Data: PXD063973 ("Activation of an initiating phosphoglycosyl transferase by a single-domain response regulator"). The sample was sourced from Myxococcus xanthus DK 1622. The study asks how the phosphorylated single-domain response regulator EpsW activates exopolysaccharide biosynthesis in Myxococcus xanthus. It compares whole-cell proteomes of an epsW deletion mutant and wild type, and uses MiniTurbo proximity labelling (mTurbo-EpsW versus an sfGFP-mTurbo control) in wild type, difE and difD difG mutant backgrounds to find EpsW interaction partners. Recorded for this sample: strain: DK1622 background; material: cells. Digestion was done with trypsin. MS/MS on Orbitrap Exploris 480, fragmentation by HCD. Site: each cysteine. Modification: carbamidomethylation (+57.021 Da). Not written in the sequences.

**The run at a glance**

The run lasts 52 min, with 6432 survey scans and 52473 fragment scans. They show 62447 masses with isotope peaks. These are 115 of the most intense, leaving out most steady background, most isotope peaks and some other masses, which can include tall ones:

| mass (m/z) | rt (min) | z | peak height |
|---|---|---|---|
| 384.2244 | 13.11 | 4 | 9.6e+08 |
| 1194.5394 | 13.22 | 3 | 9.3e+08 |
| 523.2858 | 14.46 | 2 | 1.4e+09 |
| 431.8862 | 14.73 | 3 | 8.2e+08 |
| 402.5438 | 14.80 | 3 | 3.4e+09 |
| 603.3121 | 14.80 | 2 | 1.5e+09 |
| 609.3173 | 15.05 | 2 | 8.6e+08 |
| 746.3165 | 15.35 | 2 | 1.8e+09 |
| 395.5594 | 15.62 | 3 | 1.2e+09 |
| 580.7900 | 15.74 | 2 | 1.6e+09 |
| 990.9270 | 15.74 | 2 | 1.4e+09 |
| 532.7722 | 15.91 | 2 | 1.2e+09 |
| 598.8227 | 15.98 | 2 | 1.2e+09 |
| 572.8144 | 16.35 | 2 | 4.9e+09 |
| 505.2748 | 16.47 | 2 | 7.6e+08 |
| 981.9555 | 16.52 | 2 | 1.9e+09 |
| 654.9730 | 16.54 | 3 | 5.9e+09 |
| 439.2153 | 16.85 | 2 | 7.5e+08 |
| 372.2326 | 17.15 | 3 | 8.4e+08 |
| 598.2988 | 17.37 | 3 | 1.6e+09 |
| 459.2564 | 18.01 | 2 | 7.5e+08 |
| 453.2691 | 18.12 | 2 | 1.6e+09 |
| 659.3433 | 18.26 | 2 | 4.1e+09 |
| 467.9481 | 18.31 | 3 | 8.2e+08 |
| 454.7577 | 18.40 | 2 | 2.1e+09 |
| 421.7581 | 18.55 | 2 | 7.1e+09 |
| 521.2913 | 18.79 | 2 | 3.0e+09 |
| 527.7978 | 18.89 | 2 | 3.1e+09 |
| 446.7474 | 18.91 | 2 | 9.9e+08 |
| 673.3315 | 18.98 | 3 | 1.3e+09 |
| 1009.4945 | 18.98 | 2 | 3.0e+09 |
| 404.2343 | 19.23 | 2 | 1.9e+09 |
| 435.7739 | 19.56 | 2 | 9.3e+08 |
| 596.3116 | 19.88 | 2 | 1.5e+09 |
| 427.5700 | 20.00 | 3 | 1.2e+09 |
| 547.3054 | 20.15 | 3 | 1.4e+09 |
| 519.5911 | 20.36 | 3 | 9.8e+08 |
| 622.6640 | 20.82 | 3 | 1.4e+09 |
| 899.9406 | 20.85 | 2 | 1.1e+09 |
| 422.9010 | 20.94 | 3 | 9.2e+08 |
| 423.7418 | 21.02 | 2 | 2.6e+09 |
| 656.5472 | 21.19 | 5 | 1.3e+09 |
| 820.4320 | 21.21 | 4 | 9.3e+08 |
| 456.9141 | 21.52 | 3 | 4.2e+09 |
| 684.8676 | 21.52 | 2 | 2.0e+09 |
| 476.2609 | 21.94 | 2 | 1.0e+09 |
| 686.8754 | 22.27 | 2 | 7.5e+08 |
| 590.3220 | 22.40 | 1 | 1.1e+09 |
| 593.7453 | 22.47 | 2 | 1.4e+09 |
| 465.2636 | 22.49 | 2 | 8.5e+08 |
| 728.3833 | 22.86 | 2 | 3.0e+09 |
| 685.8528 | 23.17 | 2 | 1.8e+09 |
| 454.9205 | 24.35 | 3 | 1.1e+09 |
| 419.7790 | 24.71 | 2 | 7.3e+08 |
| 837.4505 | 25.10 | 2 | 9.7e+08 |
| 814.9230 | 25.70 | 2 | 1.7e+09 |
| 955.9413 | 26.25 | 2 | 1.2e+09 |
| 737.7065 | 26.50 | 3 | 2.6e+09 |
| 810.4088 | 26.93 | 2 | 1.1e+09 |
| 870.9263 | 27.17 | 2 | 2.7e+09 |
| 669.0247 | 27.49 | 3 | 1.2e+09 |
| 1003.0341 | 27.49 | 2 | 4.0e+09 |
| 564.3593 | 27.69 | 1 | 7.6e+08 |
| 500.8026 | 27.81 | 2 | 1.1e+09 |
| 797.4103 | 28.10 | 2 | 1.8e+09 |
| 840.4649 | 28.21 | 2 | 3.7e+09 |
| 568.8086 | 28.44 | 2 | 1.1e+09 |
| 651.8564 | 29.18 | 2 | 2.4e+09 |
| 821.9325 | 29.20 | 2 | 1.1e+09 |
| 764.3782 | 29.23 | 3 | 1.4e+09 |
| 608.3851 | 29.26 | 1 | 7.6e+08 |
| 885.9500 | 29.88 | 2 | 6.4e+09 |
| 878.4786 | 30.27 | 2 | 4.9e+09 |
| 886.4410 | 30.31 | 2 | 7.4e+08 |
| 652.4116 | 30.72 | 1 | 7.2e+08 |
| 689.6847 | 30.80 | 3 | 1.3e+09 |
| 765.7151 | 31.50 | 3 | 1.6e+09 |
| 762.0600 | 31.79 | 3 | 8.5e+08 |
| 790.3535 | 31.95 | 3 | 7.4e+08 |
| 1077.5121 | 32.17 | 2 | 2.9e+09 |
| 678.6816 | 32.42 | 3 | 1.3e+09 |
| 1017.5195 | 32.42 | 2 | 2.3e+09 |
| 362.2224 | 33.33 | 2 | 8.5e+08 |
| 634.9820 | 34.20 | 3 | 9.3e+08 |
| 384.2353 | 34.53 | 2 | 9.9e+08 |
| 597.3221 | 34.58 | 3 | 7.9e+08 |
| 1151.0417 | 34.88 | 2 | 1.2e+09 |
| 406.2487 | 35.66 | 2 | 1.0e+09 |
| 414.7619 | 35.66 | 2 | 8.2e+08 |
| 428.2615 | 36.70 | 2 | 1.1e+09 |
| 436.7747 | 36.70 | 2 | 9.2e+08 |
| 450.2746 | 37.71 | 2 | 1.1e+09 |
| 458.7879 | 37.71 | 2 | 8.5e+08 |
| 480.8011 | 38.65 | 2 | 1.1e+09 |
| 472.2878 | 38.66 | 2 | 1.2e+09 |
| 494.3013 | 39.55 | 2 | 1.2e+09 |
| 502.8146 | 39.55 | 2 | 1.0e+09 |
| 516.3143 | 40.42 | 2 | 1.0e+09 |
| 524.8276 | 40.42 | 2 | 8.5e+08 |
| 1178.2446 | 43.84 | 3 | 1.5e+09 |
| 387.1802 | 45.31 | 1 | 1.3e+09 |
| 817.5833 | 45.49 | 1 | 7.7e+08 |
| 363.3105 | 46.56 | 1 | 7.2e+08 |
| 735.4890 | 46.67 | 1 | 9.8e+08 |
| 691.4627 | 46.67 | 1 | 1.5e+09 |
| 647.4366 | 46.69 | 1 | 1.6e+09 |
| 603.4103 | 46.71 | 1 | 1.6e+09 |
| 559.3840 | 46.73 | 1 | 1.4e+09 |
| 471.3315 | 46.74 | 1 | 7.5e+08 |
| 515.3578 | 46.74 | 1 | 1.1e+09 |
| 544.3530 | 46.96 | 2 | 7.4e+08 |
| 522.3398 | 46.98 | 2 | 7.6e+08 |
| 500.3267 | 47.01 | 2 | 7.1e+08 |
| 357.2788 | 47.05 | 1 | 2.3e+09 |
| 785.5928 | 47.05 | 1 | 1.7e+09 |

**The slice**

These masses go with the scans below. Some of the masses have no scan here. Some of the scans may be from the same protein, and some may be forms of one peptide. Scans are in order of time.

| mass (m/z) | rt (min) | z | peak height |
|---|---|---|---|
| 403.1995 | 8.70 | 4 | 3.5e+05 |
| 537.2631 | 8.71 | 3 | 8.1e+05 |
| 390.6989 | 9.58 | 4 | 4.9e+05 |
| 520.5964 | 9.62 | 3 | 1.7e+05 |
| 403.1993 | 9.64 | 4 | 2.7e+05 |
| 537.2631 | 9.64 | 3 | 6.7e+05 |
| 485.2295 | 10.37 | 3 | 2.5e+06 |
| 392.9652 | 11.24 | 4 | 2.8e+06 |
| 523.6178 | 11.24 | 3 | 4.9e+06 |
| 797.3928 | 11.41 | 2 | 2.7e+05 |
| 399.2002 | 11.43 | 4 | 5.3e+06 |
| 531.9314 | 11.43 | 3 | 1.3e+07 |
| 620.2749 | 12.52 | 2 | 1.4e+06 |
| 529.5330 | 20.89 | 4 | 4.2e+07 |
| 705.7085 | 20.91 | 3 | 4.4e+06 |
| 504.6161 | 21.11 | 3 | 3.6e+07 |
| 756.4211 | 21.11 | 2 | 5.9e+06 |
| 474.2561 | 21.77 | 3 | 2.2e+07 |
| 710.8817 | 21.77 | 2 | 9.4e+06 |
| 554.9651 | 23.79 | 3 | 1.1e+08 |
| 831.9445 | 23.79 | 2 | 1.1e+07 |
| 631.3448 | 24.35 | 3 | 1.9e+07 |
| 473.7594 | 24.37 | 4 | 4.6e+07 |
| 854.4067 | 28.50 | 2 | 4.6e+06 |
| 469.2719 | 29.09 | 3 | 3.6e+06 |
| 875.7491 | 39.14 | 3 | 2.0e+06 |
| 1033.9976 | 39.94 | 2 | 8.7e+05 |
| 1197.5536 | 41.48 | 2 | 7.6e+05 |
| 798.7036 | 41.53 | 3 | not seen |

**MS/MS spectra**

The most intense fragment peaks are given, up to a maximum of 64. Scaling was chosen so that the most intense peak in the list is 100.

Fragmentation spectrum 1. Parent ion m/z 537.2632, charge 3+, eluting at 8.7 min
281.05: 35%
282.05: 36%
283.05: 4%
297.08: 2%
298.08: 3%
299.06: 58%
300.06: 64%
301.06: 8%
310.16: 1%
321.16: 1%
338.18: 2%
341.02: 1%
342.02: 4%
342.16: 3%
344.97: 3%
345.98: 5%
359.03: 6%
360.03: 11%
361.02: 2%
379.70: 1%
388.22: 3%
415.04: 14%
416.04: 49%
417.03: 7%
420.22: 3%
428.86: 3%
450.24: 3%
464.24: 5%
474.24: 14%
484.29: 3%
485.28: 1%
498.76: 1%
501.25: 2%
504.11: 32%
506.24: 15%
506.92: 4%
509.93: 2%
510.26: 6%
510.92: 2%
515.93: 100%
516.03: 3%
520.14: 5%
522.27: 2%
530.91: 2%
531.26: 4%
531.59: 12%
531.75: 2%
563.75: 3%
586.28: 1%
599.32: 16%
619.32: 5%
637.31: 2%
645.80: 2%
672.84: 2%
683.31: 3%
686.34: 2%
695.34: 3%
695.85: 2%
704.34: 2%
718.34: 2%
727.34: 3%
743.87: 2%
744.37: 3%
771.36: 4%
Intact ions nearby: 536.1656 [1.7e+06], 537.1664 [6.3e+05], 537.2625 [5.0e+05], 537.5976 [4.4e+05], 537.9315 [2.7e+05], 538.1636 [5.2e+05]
Identified fragments:
mz,ion
338.18,y2
683.31,y5
342.16,y5^2
420.22,y6^2
506.24,y8^2
563.75,y9^2
727.34,y12^2
484.29,b4
599.32,b5
771.36,b7
464.24,b8^2
586.28,b10^2
718.34,b12^2
321.16,y2-NH3
522.27,y4-CH4SO
619.32,y5-CH4SO
310.16,y5-CH4SO^2
388.22,y6-CH4SO^2
474.24,y8-CH4SO^2
531.75,y9-CH4SO^2
695.34,y12-CH4SO^2
515.93,precursor-CH4SO^3
531.26,precursor-H2O^3
531.59,precursor-NH3^3
ID: RVVEDGDRPM[+15.9949]TYR [strong]
Protein: 1,4-alpha-glucan branching enzyme GlgB (glgB, Q1D654)

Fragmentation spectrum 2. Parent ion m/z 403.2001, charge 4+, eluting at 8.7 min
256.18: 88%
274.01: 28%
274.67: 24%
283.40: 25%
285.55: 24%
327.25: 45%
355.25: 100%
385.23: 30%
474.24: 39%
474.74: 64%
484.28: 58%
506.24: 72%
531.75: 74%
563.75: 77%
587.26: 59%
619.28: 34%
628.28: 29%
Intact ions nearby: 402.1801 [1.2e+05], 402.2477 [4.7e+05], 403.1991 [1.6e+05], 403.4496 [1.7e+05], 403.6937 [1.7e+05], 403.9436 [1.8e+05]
Same neutral mass as scan 1, at another charge and at about the same time. The peaks in common include scan 1's b4, y8^2 and y9^2.
Identified fragments:
mz,ion
506.24,y8^2
563.75,y9^2
628.28,y10^2
256.18,b2
355.25,b3
484.28,b4
531.75,y9-CH4SO^2
619.28,y10-H2O^2
327.25,a3
ID: RVVEDGDRPM[+15.9949]TYR [strong]
Protein: 1,4-alpha-glucan branching enzyme GlgB (glgB, Q1D654)

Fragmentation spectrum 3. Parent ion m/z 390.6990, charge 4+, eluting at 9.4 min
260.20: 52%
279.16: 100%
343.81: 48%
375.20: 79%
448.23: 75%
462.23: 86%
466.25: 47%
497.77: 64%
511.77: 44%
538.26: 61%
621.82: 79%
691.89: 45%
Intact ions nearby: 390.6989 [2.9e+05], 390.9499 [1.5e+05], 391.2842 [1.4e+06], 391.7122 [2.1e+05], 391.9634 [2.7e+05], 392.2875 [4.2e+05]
Identified fragments:
mz,ion
375.20,y3
538.26,y4
621.82,y11^2
462.23,b9^2
511.77,b10^2
ID: VAM[+15.9949]THRPGGVYEAR [strong]
Protein: 1,4-alpha-glucan branching enzyme GlgB (glgB, Q1D654)

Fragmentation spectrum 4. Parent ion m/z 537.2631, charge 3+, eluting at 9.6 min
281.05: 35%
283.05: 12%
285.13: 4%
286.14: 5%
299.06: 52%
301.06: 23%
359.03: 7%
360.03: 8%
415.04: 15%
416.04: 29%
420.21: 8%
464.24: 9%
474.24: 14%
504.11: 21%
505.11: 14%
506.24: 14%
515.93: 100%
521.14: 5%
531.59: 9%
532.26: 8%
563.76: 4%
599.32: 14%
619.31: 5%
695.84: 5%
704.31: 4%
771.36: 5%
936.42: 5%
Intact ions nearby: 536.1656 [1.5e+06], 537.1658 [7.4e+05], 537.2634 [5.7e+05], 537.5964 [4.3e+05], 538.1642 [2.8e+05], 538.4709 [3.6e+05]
Same precursor as scan 1. Recurring here: scan 1's b5, b7, b8^2, y6^2, y8^2 and y9^2.
Identified fragments:
mz,ion
420.21,y6^2
506.24,y8^2
563.76,y9^2
599.32,b5
771.36,b7
464.24,b8^2
936.42,y7-H2O
474.24,y8-CH4SO^2
515.93,precursor-CH4SO^3
531.59,precursor-NH3^3
ID: RVVEDGDRPM[+15.9949]TYR [strong]
Protein: 1,4-alpha-glucan branching enzyme GlgB (glgB, Q1D654)

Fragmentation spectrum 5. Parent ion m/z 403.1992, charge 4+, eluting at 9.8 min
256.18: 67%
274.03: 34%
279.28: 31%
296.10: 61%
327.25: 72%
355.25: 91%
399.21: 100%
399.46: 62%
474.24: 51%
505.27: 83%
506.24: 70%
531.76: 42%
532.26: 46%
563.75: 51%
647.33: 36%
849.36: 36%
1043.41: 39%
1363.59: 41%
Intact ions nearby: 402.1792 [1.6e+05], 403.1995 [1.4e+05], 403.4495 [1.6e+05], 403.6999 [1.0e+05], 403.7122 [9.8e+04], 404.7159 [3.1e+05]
Same precursor as scan 2. Recurring here: that scan's b2, b3, y8^2 and y9^2.
Identified fragments:
mz,ion
506.24,y8^2
563.75,y9^2
256.18,b2
355.25,b3
474.24,y8-CH4SO^2
327.25,a3
ID: RVVEDGDRPM[+15.9949]TYR [strong]
Protein: 1,4-alpha-glucan branching enzyme GlgB (glgB, Q1D654)

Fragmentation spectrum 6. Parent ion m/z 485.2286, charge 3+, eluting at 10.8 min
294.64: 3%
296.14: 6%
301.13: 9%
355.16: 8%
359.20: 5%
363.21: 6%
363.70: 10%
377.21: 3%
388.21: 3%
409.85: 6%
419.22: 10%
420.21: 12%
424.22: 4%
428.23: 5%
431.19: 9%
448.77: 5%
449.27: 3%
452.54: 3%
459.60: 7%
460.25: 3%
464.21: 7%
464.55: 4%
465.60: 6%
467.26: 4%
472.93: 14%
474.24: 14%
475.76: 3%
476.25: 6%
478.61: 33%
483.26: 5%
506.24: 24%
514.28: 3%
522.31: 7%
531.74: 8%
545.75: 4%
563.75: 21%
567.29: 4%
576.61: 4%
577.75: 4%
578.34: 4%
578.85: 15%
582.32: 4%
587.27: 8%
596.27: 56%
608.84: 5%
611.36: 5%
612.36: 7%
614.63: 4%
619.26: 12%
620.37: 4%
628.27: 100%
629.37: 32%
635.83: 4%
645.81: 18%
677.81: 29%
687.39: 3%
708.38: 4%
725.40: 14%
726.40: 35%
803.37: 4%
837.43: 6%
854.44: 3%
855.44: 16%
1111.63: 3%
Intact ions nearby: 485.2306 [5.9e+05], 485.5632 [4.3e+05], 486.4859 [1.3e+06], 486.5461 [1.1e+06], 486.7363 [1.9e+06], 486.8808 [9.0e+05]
Relative to scan 4, this peptide measures about 156.10 Da lighter. The peaks in common include that scan's y6^2, y8^2 and y9^2.
Identified fragments:
mz,ion
420.21,y6^2
506.24,y8^2
563.75,y9^2
628.27,y10^2
677.81,y11^2
388.21,y6-CH4SO^2
474.24,y8-CH4SO^2
596.27,y10-CH4SO^2
619.26,y10-H2O^2
645.81,y11-CH4SO^2
ID: VVEDGDRPM[+15.9949]TYR [strong]
Protein: 1,4-alpha-glucan branching enzyme GlgB (glgB, Q1D654)

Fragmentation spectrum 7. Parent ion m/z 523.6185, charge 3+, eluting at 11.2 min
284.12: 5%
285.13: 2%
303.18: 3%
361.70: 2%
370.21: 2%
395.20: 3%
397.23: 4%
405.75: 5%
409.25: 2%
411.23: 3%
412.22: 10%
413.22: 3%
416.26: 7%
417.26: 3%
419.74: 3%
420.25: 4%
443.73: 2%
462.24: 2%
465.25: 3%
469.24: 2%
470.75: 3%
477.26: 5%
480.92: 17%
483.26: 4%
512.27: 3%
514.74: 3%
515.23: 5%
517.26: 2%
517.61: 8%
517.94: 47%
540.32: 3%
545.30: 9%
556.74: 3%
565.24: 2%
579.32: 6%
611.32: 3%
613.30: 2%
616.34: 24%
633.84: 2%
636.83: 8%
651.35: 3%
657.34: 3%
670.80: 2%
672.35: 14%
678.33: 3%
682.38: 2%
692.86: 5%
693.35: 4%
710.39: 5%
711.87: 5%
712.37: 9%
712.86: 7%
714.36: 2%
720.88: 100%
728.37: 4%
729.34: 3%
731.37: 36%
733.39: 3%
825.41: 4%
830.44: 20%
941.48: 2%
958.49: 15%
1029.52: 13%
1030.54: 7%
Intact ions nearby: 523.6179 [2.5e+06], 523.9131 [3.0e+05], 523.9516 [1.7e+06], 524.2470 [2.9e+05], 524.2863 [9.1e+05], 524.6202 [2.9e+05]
Identified fragments:
mz,ion
303.18,y2
416.26,y3
545.30,y4
616.34,y5
731.37,y6
830.44,y7
958.49,y8
1029.52,y9
579.32,y10^2
636.83,y11^2
672.35,y12^2
720.88,y13^2
480.92,y13^3
412.22,b4
540.32,b5
370.21,b7^2
419.74,b8^2
477.26,b9^2
633.84,b12^2
941.48,y8-NH3
470.75,y8-H2O^2
711.87,y13-H2O^2
712.37,y13-NH3^2
395.20,b4-NH3
361.70,b7-NH3^2
411.23,b8-NH3^2
517.61,precursor-H2O^3
517.94,precursor-NH3^3
284.12,int PAD
483.26,int PADKA
ID: KPADKAQVDAELQR [very strong]
Protein: 1,4-alpha-glucan branching enzyme GlgB (glgB, Q1D654)

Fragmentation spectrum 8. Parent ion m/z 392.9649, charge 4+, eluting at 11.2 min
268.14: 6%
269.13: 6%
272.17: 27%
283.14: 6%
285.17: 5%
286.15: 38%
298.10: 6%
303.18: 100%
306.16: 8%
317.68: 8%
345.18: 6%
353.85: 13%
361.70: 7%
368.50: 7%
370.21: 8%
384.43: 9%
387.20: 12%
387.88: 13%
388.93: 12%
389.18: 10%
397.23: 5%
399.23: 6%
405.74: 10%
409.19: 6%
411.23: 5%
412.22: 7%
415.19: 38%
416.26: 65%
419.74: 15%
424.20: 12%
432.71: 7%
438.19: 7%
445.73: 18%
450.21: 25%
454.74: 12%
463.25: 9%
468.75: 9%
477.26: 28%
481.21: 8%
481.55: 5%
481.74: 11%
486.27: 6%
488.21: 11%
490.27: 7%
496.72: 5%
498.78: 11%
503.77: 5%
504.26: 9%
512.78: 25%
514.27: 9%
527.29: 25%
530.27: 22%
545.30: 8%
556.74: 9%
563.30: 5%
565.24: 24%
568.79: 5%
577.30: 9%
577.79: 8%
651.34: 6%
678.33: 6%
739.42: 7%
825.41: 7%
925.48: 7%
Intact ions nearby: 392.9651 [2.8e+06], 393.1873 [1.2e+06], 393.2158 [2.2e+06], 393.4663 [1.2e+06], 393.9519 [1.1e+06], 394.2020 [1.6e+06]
Same neutral mass as scan 7, in a different charge state and at about the same time. Shared peaks include scan 7's b4, b7^2, b8^2, b9^2, y2, y3 and y4.
Identified fragments:
mz,ion
303.18,y2
416.26,y3
545.30,y4
412.22,b4
739.42,b7
370.21,b7^2
419.74,b8^2
477.26,b9^2
512.78,b10^2
577.30,b11^2
285.17,y2-H2O
286.15,y2-NH3
399.23,y3-NH3
527.29,y4-H2O
361.70,b7-NH3^2
411.23,b8-NH3^2
468.75,b9-NH3^2
503.77,b10-H2O^2
504.26,b10-NH3^2
568.79,b11-NH3^2
ID: KPADKAQVDAELQR [very strong]
Protein: 1,4-alpha-glucan branching enzyme GlgB (glgB, Q1D654)

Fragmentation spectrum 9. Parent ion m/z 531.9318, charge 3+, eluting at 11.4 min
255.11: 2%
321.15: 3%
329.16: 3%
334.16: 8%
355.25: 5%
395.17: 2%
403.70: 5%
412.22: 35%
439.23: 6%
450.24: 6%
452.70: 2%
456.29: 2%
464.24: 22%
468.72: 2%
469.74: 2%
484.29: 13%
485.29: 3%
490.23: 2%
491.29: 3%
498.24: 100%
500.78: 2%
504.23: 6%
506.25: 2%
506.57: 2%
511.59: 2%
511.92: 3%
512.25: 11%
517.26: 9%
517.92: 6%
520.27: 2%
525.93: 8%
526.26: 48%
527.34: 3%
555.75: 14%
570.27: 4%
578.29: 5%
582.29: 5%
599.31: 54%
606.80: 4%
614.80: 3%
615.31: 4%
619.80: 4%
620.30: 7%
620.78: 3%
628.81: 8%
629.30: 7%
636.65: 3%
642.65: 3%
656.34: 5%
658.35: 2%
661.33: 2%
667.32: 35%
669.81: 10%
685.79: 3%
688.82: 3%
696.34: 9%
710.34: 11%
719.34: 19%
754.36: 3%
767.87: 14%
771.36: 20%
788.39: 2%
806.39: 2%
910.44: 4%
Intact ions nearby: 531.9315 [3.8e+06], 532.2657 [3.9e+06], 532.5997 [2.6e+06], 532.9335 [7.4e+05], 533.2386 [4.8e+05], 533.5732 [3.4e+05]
Relative to scan 4, the neutral mass is about 15.99 Da lighter. Recurring here: scan 4's b5, b7 and b8^2. Moved by the same mass, divided by the ion's charge: scan 4's y6^2 to 412.22, y8^2 to 498.24, y9^2 to 555.75.
Identified fragments:
mz,ion
439.23,y3
570.27,y4
667.32,y5
334.16,y5^2
412.22,y6^2
469.74,y7^2
498.24,y8^2
555.75,y9^2
669.81,y11^2
719.34,y12^2
355.25,b3
484.29,b4
599.31,b5
656.34,b6
771.36,b7
464.24,b8^2
578.29,b10^2
628.81,b11^2
710.34,b12^2
321.15,y2-NH3
403.70,y6-NH3^2
582.29,b5-NH3
910.44,b8-NH3
619.80,b11-H2O^2
620.30,b11-NH3^2
456.29,a4
525.93,precursor-H2O^3
526.26,precursor-NH3^3
329.16,int GDR
ID: RVVEDGDRPMTYR [very strong]
Protein: 1,4-alpha-glucan branching enzyme GlgB (glgB, Q1D654)

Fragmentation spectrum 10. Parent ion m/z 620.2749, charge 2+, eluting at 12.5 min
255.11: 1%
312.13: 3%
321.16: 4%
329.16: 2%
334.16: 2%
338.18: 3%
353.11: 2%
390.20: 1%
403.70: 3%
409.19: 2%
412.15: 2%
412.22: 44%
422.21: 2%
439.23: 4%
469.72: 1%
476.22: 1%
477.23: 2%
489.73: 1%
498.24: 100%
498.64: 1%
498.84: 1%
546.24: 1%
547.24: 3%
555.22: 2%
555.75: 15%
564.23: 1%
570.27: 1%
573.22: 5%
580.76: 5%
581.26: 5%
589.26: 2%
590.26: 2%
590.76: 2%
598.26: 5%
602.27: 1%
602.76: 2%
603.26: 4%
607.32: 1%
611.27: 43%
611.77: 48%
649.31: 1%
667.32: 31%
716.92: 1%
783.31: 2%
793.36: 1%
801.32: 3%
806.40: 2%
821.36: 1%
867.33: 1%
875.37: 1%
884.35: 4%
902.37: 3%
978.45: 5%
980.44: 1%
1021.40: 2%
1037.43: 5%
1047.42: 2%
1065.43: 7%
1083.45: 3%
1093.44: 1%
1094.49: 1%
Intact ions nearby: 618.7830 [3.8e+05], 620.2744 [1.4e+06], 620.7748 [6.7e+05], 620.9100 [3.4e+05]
Against scan 9, this peptide measures about 354.24 Da lighter. Shared peaks include that scan's y3, y4, y5, y5^2, y6^2, y8^2 and y9^2.
Identified fragments:
mz,ion
338.18,y2
439.23,y3
570.27,y4
667.32,y5
334.16,y5^2
412.22,y6^2
498.24,y8^2
555.75,y9^2
573.22,b5
801.32,b7
902.37,b8
1065.43,b9
321.16,y2-NH3
422.21,y3-NH3
649.31,y5-H2O
806.40,y6-NH3
403.70,y6-NH3^2
978.45,y8-NH3
547.24,y9-NH3^2
555.22,b5-H2O
783.31,b7-H2O
884.35,b8-H2O
1047.42,b9-H2O
1037.43,a9
611.27,precursor-H2O^2
329.16,int GDR
611.77,precursor-H2O^2 13C
ID: EDGDRPMTYR [very strong]
Protein: 1,4-alpha-glucan branching enzyme GlgB (glgB, Q1D654)

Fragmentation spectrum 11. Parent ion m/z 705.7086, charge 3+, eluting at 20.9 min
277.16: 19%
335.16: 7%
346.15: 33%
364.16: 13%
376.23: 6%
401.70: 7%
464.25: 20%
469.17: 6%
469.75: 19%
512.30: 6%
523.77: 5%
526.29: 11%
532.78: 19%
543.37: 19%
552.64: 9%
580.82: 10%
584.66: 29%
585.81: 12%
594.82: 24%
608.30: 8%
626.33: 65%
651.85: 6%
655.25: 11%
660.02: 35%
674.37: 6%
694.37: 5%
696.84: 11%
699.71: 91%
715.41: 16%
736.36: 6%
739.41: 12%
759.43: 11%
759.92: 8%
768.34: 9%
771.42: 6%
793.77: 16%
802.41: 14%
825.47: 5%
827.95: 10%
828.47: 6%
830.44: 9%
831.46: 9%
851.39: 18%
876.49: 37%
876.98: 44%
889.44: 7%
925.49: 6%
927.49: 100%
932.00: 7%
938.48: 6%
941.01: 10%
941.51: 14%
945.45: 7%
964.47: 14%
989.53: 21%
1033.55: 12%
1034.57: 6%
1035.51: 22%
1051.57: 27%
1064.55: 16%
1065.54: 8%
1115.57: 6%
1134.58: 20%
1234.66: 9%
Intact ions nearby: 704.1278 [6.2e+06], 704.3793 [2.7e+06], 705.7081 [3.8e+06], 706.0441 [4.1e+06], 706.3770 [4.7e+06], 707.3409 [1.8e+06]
Identified fragments:
mz,ion
543.37,y5
715.41,y7
830.44,y8
927.49,y9
464.25,y9^2
1064.55,y10
532.78,y10^2
1234.66,y12
674.37,y13^2
759.43,y15^2
827.95,y16^2
876.49,y17^2
584.66,y17^3
941.01,y18^2
989.53,y19^2
660.02,y19^3
364.16,b3
335.16,b6^2
938.48,b9
469.75,b9^2
1051.57,b10
526.29,b10^2
594.82,b11^2
523.77,y10-H2O^2
932.00,y18-H2O^2
346.15,b3-H2O
1033.55,b10-H2O
585.81,b11-H2O^2
699.71,precursor-H2O^3
876.98,y17^2 13C
941.51,y18^2 13C
ID: HPEPHAVLGIHPDGDGVVIR [very strong]
Protein: 1,4-alpha-glucan branching enzyme GlgB (glgB, Q1D654)

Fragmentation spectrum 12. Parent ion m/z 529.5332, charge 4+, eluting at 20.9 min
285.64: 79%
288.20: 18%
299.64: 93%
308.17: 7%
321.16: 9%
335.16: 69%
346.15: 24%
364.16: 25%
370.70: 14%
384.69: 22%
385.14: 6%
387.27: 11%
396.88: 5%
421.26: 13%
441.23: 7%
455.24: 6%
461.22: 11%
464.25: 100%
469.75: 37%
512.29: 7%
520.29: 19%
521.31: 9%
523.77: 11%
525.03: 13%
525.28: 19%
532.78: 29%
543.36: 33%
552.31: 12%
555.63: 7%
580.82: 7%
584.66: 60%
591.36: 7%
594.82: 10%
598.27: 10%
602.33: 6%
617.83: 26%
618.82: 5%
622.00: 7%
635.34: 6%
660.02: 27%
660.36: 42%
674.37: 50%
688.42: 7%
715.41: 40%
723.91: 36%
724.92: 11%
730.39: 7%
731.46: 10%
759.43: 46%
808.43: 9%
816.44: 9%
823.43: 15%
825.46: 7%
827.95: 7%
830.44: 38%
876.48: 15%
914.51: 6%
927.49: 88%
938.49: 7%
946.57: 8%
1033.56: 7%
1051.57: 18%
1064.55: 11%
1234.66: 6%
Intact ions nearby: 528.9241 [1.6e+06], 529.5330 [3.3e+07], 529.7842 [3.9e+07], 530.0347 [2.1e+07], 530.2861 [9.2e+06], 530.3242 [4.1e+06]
The same neutral mass as scan 11, in a different charge state and at about the same time. Recurring here: scan 11's y10^2, y12, y13^2, y15^2, y16^2, y17^2, y17^3 and y19^3.
Identified fragments:
mz,ion
288.20,y2
387.27,y3
543.36,y5
715.41,y7
830.44,y8
927.49,y9
464.25,y9^2
1064.55,y10
532.78,y10^2
1234.66,y12
617.83,y12^2
674.37,y13^2
723.91,y14^2
759.43,y15^2
827.95,y16^2
552.31,y16^3
876.48,y17^2
584.66,y17^3
660.02,y19^3
364.16,b3
461.22,b4
598.27,b5
299.64,b5^2
335.16,b6^2
384.69,b7^2
938.49,b9
469.75,b9^2
1051.57,b10
594.82,b11^2
396.88,b11^3
455.24,y9-H2O^2
523.77,y10-H2O^2
346.15,b3-H2O
1033.56,b10-H2O
525.03,precursor-H2O^4
525.28,precursor-NH3^4
308.17,int HAV
385.14,int PDGD
421.26,int HAVL
660.36,y19^3 13C
ID: HPEPHAVLGIHPDGDGVVIR [very strong]
Protein: 1,4-alpha-glucan branching enzyme GlgB (glgB, Q1D654)

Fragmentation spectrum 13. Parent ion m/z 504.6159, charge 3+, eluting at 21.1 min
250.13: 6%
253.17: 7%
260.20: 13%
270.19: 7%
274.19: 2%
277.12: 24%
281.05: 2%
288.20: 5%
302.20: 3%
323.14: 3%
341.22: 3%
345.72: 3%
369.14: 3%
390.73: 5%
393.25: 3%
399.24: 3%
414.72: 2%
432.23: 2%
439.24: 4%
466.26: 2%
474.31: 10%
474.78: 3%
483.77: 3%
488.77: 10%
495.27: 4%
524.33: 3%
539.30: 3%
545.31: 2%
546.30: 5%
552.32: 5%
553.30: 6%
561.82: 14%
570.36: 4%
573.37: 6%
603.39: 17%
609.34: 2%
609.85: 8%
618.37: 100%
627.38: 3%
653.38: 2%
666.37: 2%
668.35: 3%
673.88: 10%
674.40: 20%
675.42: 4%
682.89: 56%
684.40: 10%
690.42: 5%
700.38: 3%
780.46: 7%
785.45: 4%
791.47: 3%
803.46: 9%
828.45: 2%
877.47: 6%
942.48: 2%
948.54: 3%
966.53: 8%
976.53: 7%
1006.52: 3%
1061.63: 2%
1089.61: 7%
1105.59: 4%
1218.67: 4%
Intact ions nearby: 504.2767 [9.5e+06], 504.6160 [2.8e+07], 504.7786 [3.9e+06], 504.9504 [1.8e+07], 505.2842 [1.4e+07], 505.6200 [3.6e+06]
Identified fragments:
mz,ion
260.20,y2
570.36,y5
627.38,y6
684.40,y7
966.53,y10
483.77,y10^2
561.82,y11^2
618.37,y12^2
682.89,y13^2
277.12,b2
546.30,b4
700.38,b6
828.45,b7
414.72,b7^2
942.48,b9
553.30,y11-NH3^2
609.85,y12-NH3^2
673.88,y13-H2O^2
270.19,int IR
399.24,int EIR
439.24,int RPGQ
ID: FEIRPGQGGPNVLK [very strong]
Protein: 1,4-alpha-glucan branching enzyme GlgB (glgB, Q1D654)

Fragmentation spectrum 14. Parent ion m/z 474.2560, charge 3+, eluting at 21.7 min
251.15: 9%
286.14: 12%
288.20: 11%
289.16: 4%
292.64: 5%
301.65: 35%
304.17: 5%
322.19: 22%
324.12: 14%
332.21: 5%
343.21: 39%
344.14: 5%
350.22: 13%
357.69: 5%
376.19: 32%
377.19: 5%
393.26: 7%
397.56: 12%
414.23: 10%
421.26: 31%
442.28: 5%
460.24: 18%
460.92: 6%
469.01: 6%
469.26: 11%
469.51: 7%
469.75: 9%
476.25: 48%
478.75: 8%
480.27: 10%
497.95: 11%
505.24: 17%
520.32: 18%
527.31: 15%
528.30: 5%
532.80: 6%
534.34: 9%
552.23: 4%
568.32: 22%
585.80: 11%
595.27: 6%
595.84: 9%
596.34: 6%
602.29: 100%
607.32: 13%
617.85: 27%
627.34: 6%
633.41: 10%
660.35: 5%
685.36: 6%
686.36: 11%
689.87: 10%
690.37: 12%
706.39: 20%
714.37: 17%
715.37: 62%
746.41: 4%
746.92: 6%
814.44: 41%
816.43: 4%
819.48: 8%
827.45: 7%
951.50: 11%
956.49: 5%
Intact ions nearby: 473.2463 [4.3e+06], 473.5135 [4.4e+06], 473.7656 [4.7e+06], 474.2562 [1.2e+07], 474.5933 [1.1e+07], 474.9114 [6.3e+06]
Identified fragments:
mz,ion
289.16,y3
376.19,y4
505.24,y5
602.29,y6
301.65,y6^2
715.37,y7
814.44,y8
951.50,y9
476.25,y9^2
532.80,y10^2
568.32,y11^2
617.85,y12^2
286.14,b3
607.32,b6
706.39,b7
819.48,b8
292.64,y6-H2O^2
251.15,int IH
322.19,int AIH
350.22,int IHV
421.26,int VAIH
ID: DAVAIHVLPESGGR [very strong]
Protein: 1,4-alpha-glucan branching enzyme GlgB (glgB, Q1D654)

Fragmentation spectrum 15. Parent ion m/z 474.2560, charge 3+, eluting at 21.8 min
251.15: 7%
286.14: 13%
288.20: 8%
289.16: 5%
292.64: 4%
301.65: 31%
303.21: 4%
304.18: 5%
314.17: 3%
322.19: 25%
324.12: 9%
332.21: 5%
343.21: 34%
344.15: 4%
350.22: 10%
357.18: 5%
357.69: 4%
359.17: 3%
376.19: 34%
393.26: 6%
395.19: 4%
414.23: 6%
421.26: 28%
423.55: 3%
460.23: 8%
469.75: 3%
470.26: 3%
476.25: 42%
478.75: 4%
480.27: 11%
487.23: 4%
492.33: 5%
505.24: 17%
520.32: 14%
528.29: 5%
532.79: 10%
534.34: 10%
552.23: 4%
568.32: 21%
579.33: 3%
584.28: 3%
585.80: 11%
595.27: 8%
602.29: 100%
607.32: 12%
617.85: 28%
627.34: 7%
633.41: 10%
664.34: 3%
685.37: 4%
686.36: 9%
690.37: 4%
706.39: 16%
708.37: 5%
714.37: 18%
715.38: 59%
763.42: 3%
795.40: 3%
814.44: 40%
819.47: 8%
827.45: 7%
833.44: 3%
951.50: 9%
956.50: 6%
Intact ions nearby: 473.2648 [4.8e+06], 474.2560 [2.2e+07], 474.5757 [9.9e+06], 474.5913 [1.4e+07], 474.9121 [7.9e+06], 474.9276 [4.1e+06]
The same precursor as scan 14 and at about the same time. The peaks in common include that scan's y6^2, y7, y8, y9, y9^2, y10^2, y11^2 and y12^2.
Identified fragments:
mz,ion
289.16,y3
376.19,y4
505.24,y5
602.29,y6
301.65,y6^2
715.38,y7
814.44,y8
951.50,y9
476.25,y9^2
532.79,y10^2
568.32,y11^2
617.85,y12^2
286.14,b3
357.18,b4
470.26,b5
607.32,b6
706.39,b7
819.47,b8
359.17,y4-NH3
487.23,y5-H2O
584.28,y6-H2O
292.64,y6-H2O^2
579.33,a6
251.15,int IH
322.19,int AIH
350.22,int IHV
421.26,int VAIH
ID: DAVAIHVLPESGGR [very strong]
Protein: 1,4-alpha-glucan branching enzyme GlgB (glgB, Q1D654)

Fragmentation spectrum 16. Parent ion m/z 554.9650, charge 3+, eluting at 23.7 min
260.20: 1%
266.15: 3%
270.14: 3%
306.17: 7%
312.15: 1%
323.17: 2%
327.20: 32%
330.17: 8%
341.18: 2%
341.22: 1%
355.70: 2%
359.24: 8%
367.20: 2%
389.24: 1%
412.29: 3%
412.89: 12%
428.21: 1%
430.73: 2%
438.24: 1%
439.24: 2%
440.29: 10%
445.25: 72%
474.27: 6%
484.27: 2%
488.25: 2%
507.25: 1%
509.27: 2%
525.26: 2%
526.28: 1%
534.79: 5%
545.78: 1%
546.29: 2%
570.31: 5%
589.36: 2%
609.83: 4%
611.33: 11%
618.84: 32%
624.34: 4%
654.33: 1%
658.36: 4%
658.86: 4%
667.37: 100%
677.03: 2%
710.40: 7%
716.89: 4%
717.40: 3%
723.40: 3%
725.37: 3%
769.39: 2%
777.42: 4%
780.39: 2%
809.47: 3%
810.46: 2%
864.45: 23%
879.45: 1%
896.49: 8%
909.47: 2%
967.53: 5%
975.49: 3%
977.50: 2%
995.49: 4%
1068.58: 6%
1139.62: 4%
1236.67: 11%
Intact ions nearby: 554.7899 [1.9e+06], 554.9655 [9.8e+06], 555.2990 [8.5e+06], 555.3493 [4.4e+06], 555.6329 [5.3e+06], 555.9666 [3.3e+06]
Identified fragments:
mz,ion
359.24,y3
474.27,y4
611.33,y5
306.17,y5^2
710.40,y6
355.70,y6^2
896.49,y8
967.53,y9
484.27,y9^2
1068.58,y10
534.79,y10^2
1139.62,y11
570.31,y11^2
1236.67,y12
618.84,y12^2
667.37,y13^2
445.25,y13^3
330.17,b3
526.28,y10-NH3^2
609.83,y12-H2O^2
658.36,y13-H2O^2
312.15,b3-H2O
266.15,int PPA
270.14,int PAT
341.18,int PATA
367.20,int PPAT
428.21,int PATAS
438.24,int PPATA
525.26,int PPATAS
658.86,y13-H2O^2 13C
ID: TEVPPATASVVHDLAR [very strong]
Protein: 1,4-alpha-glucan branching enzyme GlgB (glgB, Q1D654)

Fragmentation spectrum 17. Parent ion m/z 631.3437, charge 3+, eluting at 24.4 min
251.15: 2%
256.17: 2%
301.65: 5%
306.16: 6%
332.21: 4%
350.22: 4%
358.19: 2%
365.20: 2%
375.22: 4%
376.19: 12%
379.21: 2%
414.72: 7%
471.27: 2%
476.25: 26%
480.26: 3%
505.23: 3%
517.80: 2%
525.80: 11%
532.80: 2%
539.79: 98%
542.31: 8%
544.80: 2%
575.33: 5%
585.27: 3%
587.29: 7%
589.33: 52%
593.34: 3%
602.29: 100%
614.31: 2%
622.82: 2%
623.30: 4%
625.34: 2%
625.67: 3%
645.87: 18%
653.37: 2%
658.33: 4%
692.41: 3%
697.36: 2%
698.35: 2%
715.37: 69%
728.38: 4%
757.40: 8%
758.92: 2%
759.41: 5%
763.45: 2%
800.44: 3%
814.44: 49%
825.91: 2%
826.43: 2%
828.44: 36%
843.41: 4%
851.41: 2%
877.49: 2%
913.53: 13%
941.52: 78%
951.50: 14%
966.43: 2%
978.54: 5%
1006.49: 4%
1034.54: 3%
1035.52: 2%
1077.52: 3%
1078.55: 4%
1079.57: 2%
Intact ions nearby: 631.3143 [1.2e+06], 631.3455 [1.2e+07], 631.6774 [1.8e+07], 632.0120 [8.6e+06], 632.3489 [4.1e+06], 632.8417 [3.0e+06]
Compared with scan 14, the neutral mass is about 471.26 Da heavier. Recurring here: scan 14's y5, y6, y6^2, y7, y8, y9, y9^2 and y10^2. Moved by the same mass: scan 14's b3 to 757.40 (b7 here).
Identified fragments:
mz,ion
376.19,y4
505.23,y5
602.29,y6
301.65,y6^2
715.37,y7
358.19,y7^2
814.44,y8
951.50,y9
476.25,y9^2
532.80,y10^2
653.37,y13^2
759.41,y15^2
375.22,b3
587.29,b5
658.33,b6
757.40,b7
379.21,b7^2
828.44,b8
414.72,b8^2
941.52,b9
471.27,b9^2
539.79,b10^2
589.33,b11^2
645.87,b12^2
758.92,b14^2
585.27,y6-NH3
697.36,y7-H2O
698.35,y7-NH3
800.44,a8
913.53,a9
625.34,precursor-H2O^3
625.67,precursor-NH3^3
251.15,int IH
350.22,int IHV
ID: AFRPDAVAIHVLPESGGR [very strong]
Protein: 1,4-alpha-glucan branching enzyme GlgB (glgB, Q1D654)
Probable second peptide in the scan: GVQTNAVLGFTR, charge 2, m/z 631.85; its peaks: y4 480.26, y5 593.34, y6 692.41, y7 763.45, y8 877.49, y9 978.54

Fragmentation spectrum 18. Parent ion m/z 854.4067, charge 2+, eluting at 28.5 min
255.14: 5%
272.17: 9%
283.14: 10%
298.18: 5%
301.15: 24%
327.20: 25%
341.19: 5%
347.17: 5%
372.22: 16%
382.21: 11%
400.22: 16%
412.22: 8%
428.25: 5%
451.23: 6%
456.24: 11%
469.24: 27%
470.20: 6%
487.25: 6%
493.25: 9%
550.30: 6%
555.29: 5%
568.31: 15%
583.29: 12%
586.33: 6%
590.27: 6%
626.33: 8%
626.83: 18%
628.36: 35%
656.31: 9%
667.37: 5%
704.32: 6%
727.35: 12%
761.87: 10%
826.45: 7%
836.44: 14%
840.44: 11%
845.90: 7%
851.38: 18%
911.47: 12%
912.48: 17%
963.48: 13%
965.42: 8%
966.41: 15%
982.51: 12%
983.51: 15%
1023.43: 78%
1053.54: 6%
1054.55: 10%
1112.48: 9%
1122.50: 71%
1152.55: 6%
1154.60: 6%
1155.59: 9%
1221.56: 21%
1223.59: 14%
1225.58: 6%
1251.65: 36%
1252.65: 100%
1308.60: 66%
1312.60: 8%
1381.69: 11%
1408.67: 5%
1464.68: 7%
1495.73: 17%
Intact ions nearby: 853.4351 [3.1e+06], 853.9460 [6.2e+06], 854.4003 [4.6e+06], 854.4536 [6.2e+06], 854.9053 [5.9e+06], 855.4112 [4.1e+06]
Identified fragments:
mz,ion
347.17,y3
590.27,y5
704.32,y6
851.38,y7
966.41,y8
1023.43,y9
1122.50,y10
1221.56,y11
1308.60,y12
1464.68,y14
301.15,b4
400.22,b5
487.25,b6
283.14,b4-H2O
382.21,b5-H2O
469.24,b6-H2O
568.31,b7-H2O
667.37,b8-H2O
372.22,a5
ID: TAAGVSVVGDFNGWDGR [very strong]
Protein: 1,4-alpha-glucan branching enzyme GlgB (glgB, Q1D654)

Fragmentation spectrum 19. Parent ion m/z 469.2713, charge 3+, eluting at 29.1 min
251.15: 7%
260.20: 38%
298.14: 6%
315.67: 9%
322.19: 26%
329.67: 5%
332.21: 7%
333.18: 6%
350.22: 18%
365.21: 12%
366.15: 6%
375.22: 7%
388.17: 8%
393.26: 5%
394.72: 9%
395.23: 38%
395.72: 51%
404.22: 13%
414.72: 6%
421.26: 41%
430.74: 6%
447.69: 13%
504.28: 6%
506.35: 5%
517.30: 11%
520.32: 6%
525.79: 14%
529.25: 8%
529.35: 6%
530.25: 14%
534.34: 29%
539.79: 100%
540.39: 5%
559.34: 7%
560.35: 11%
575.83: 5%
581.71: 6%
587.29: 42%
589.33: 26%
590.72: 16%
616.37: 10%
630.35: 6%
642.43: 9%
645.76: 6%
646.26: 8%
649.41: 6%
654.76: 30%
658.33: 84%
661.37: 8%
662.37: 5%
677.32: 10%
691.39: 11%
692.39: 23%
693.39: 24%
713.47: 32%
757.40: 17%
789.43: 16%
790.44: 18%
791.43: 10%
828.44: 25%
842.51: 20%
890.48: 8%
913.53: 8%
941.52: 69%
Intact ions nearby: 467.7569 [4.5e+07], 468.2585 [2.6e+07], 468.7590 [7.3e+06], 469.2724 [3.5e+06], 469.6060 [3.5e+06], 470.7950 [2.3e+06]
Compared with scan 17, the neutral mass is about 486.22 Da lighter. Recurring here: scan 17's b5, b6, b7, b8, b8^2, b9, b10^2 and b11^2.
Identified fragments:
mz,ion
649.41,y6
375.22,b3
587.29,b5
658.33,b6
329.67,b6^2
757.40,b7
828.44,b8
414.72,b8^2
941.52,b9
539.79,b10^2
589.33,b11^2
913.53,a9
322.19,int AIH
350.22,int IHV
421.26,int VAIH
ID: AFRPDAVAIHVLP [very strong]
Protein: 1,4-alpha-glucan branching enzyme GlgB (glgB, Q1D654)

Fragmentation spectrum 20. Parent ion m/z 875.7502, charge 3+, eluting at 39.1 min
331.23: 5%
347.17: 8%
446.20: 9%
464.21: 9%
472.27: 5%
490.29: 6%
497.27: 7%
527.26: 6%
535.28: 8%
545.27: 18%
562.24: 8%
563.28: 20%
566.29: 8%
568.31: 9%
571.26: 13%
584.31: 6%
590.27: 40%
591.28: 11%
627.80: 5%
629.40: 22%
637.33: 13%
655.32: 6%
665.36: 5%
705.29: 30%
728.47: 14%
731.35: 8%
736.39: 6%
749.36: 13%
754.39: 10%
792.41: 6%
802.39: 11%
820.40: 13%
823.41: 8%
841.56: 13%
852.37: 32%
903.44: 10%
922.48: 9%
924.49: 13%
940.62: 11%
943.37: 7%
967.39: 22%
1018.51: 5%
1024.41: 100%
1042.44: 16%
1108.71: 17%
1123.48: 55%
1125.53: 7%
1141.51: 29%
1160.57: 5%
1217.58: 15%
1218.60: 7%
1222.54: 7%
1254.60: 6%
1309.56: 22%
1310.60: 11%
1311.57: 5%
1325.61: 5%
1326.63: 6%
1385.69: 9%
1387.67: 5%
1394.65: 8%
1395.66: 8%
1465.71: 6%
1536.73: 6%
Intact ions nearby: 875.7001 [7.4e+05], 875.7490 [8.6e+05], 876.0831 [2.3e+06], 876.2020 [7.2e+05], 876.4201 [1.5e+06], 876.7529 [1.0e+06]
Identified fragments:
mz,ion
347.17,y3
590.27,y5
705.29,y6
852.37,y7
967.39,y8
1024.41,y9
1123.48,y10
562.24,y10^2
1222.54,y11
1309.56,y12
1536.73,y15
903.44,y18^2
464.21,b5
563.28,b6
749.36,b7
820.40,b8
1018.51,b10
1160.57,b12
1217.58,b13
446.20,b5-H2O
545.27,b6-H2O
731.35,b7-H2O
802.39,b8-H2O
1385.69,b15-H2O
497.27,int PTAAGV
ID: GTSFAVWAPTAAGVSVVGDFN[+0.9840]GWDGR [very strong]
Protein: 1,4-alpha-glucan branching enzyme GlgB (glgB, Q1D654)

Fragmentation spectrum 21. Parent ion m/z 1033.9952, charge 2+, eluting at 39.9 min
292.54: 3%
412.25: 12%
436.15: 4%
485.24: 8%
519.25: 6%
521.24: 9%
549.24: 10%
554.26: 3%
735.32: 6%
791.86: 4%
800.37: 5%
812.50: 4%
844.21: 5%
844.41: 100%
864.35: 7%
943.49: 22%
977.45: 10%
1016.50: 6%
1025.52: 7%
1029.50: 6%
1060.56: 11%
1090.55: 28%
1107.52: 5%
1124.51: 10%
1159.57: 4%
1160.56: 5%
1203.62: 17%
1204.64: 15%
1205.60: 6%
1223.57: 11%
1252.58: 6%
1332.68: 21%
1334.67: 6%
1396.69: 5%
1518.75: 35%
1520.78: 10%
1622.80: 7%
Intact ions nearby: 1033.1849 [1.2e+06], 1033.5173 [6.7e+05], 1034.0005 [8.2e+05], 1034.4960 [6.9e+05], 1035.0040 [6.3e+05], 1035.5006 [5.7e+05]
Identified fragments:
mz,ion
519.25,y5
844.41,y8
943.49,y9
1090.55,y10
1203.62,y11
1332.68,y12
1518.75,y13
436.15,b5
549.24,b6
735.32,b7
864.35,b8
977.45,b9
1124.51,b10
1223.57,b11
485.24,b6-CH4SO
521.24,a6
ID: M[+15.9949]GSSGIWELFVPEVGEGTR [strong]
Protein: 1,4-alpha-glucan branching enzyme GlgB (glgB, Q1D654)

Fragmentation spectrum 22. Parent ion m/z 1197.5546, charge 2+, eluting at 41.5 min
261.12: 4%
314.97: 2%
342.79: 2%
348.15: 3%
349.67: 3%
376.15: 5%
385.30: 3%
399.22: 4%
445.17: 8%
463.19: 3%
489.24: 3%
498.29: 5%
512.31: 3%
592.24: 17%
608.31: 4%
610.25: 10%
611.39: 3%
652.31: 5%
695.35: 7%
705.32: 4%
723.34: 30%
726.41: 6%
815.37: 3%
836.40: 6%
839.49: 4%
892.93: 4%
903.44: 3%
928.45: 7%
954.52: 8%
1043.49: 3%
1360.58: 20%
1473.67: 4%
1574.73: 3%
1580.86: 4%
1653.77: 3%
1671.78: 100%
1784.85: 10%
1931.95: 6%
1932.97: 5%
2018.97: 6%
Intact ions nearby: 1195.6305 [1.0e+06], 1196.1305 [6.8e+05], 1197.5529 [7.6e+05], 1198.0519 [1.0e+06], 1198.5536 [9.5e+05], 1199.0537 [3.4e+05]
Identified fragments:
mz,ion
489.24,y5
652.31,y6
815.37,y7
928.45,y8
1043.49,y9
1360.58,y12
1473.67,y13
1574.73,y14
1671.78,y15
836.40,y15^2
1784.85,y16
892.93,y16^2
1931.95,y17
2018.97,y18
376.15,b3
463.19,b4
610.25,b5
723.34,b6
1653.77,y15-H2O
445.17,b4-H2O
592.24,b5-H2O
705.32,b6-H2O
903.44,b8-H2O
348.15,a3
695.35,a6
261.12,int PY
608.31,int PYSFL
ID: DPYSFLPTLGEMDLYYAGEGR [very strong]
Protein: 1,4-alpha-glucan branching enzyme GlgB (glgB, Q1D654)

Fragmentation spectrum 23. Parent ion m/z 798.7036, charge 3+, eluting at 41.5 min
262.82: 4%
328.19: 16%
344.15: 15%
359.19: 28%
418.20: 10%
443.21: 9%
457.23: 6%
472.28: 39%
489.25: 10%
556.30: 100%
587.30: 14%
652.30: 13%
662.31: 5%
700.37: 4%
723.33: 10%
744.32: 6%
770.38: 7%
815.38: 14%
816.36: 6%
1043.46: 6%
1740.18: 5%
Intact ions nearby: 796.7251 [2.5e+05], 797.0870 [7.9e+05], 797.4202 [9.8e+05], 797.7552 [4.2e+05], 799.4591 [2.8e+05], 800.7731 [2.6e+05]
Same neutral mass as scan 22, in a different charge state and at about the same time. The peaks in common include scan 22's b6, y5, y6 and y7.
Identified fragments:
mz,ion
418.20,y4
489.25,y5
652.30,y6
815.38,y7
1043.46,y9
723.33,b6
ID: DPYSFLPTLGEMDLYYAGEGR [strong]
Protein: 1,4-alpha-glucan branching enzyme GlgB (glgB, Q1D654)

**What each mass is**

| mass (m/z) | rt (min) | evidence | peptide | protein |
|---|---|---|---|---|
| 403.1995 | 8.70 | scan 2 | RVVEDGDRPM[+15.9949]TYR | glgB |
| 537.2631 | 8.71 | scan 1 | RVVEDGDRPM[+15.9949]TYR | glgB |
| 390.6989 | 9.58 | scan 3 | VAM[+15.9949]THRPGGVYEAR | glgB |
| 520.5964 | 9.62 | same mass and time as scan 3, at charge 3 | VAM[+15.9949]THRPGGVYEAR | glgB |
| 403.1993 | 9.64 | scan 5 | RVVEDGDRPM[+15.9949]TYR | glgB |
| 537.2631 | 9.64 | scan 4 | RVVEDGDRPM[+15.9949]TYR | glgB |
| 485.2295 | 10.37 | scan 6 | VVEDGDRPM[+15.9949]TYR | glgB |
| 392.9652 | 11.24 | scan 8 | KPADKAQVDAELQR | glgB |
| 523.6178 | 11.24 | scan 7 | KPADKAQVDAELQR | glgB |
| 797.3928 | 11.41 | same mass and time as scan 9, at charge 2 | RVVEDGDRPMTYR | glgB |
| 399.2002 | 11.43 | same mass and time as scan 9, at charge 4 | RVVEDGDRPMTYR | glgB |
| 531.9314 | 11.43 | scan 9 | RVVEDGDRPMTYR | glgB |
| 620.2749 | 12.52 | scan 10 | EDGDRPMTYR | glgB |
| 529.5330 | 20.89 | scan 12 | HPEPHAVLGIHPDGDGVVIR | glgB |
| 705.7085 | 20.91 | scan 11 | HPEPHAVLGIHPDGDGVVIR | glgB |
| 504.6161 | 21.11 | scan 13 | FEIRPGQGGPNVLK | glgB |
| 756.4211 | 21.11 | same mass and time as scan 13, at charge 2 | FEIRPGQGGPNVLK | glgB |
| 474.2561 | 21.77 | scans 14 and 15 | DAVAIHVLPESGGR | glgB |
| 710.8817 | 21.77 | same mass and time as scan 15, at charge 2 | DAVAIHVLPESGGR | glgB |
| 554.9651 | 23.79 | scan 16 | TEVPPATASVVHDLAR | glgB |
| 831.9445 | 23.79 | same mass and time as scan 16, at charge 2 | TEVPPATASVVHDLAR | glgB |
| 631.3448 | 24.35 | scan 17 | AFRPDAVAIHVLPESGGR | glgB |
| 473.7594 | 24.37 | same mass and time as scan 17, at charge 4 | AFRPDAVAIHVLPESGGR | glgB |
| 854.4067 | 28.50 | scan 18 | TAAGVSVVGDFNGWDGR | glgB |
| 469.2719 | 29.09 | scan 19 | AFRPDAVAIHVLP | glgB |
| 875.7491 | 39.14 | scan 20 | GTSFAVWAPTAAGVSVVGDFN[+0.9840]GWDGR | glgB |
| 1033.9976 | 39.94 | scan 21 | M[+15.9949]GSSGIWELFVPEVGEGTR | glgB |
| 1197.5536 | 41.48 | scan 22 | DPYSFLPTLGEMDLYYAGEGR | glgB |
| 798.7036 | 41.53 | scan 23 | DPYSFLPTLGEMDLYYAGEGR | glgB |

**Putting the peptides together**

- Scans 1, 2, 3, 4, 5, 6, 7, 8, 9, 10, 11, 12, 13, 14, 15, 16, 17, 18, 19, 20, 21, 22 and 23: 15 peptides of 1,4-alpha-glucan branching enzyme GlgB (glgB, Q1D654). These scans cover residues 3-16, 22-73, 99-119, 139-164, 171-189, 192-205, 213-228 and 263-275 of its 734 residues.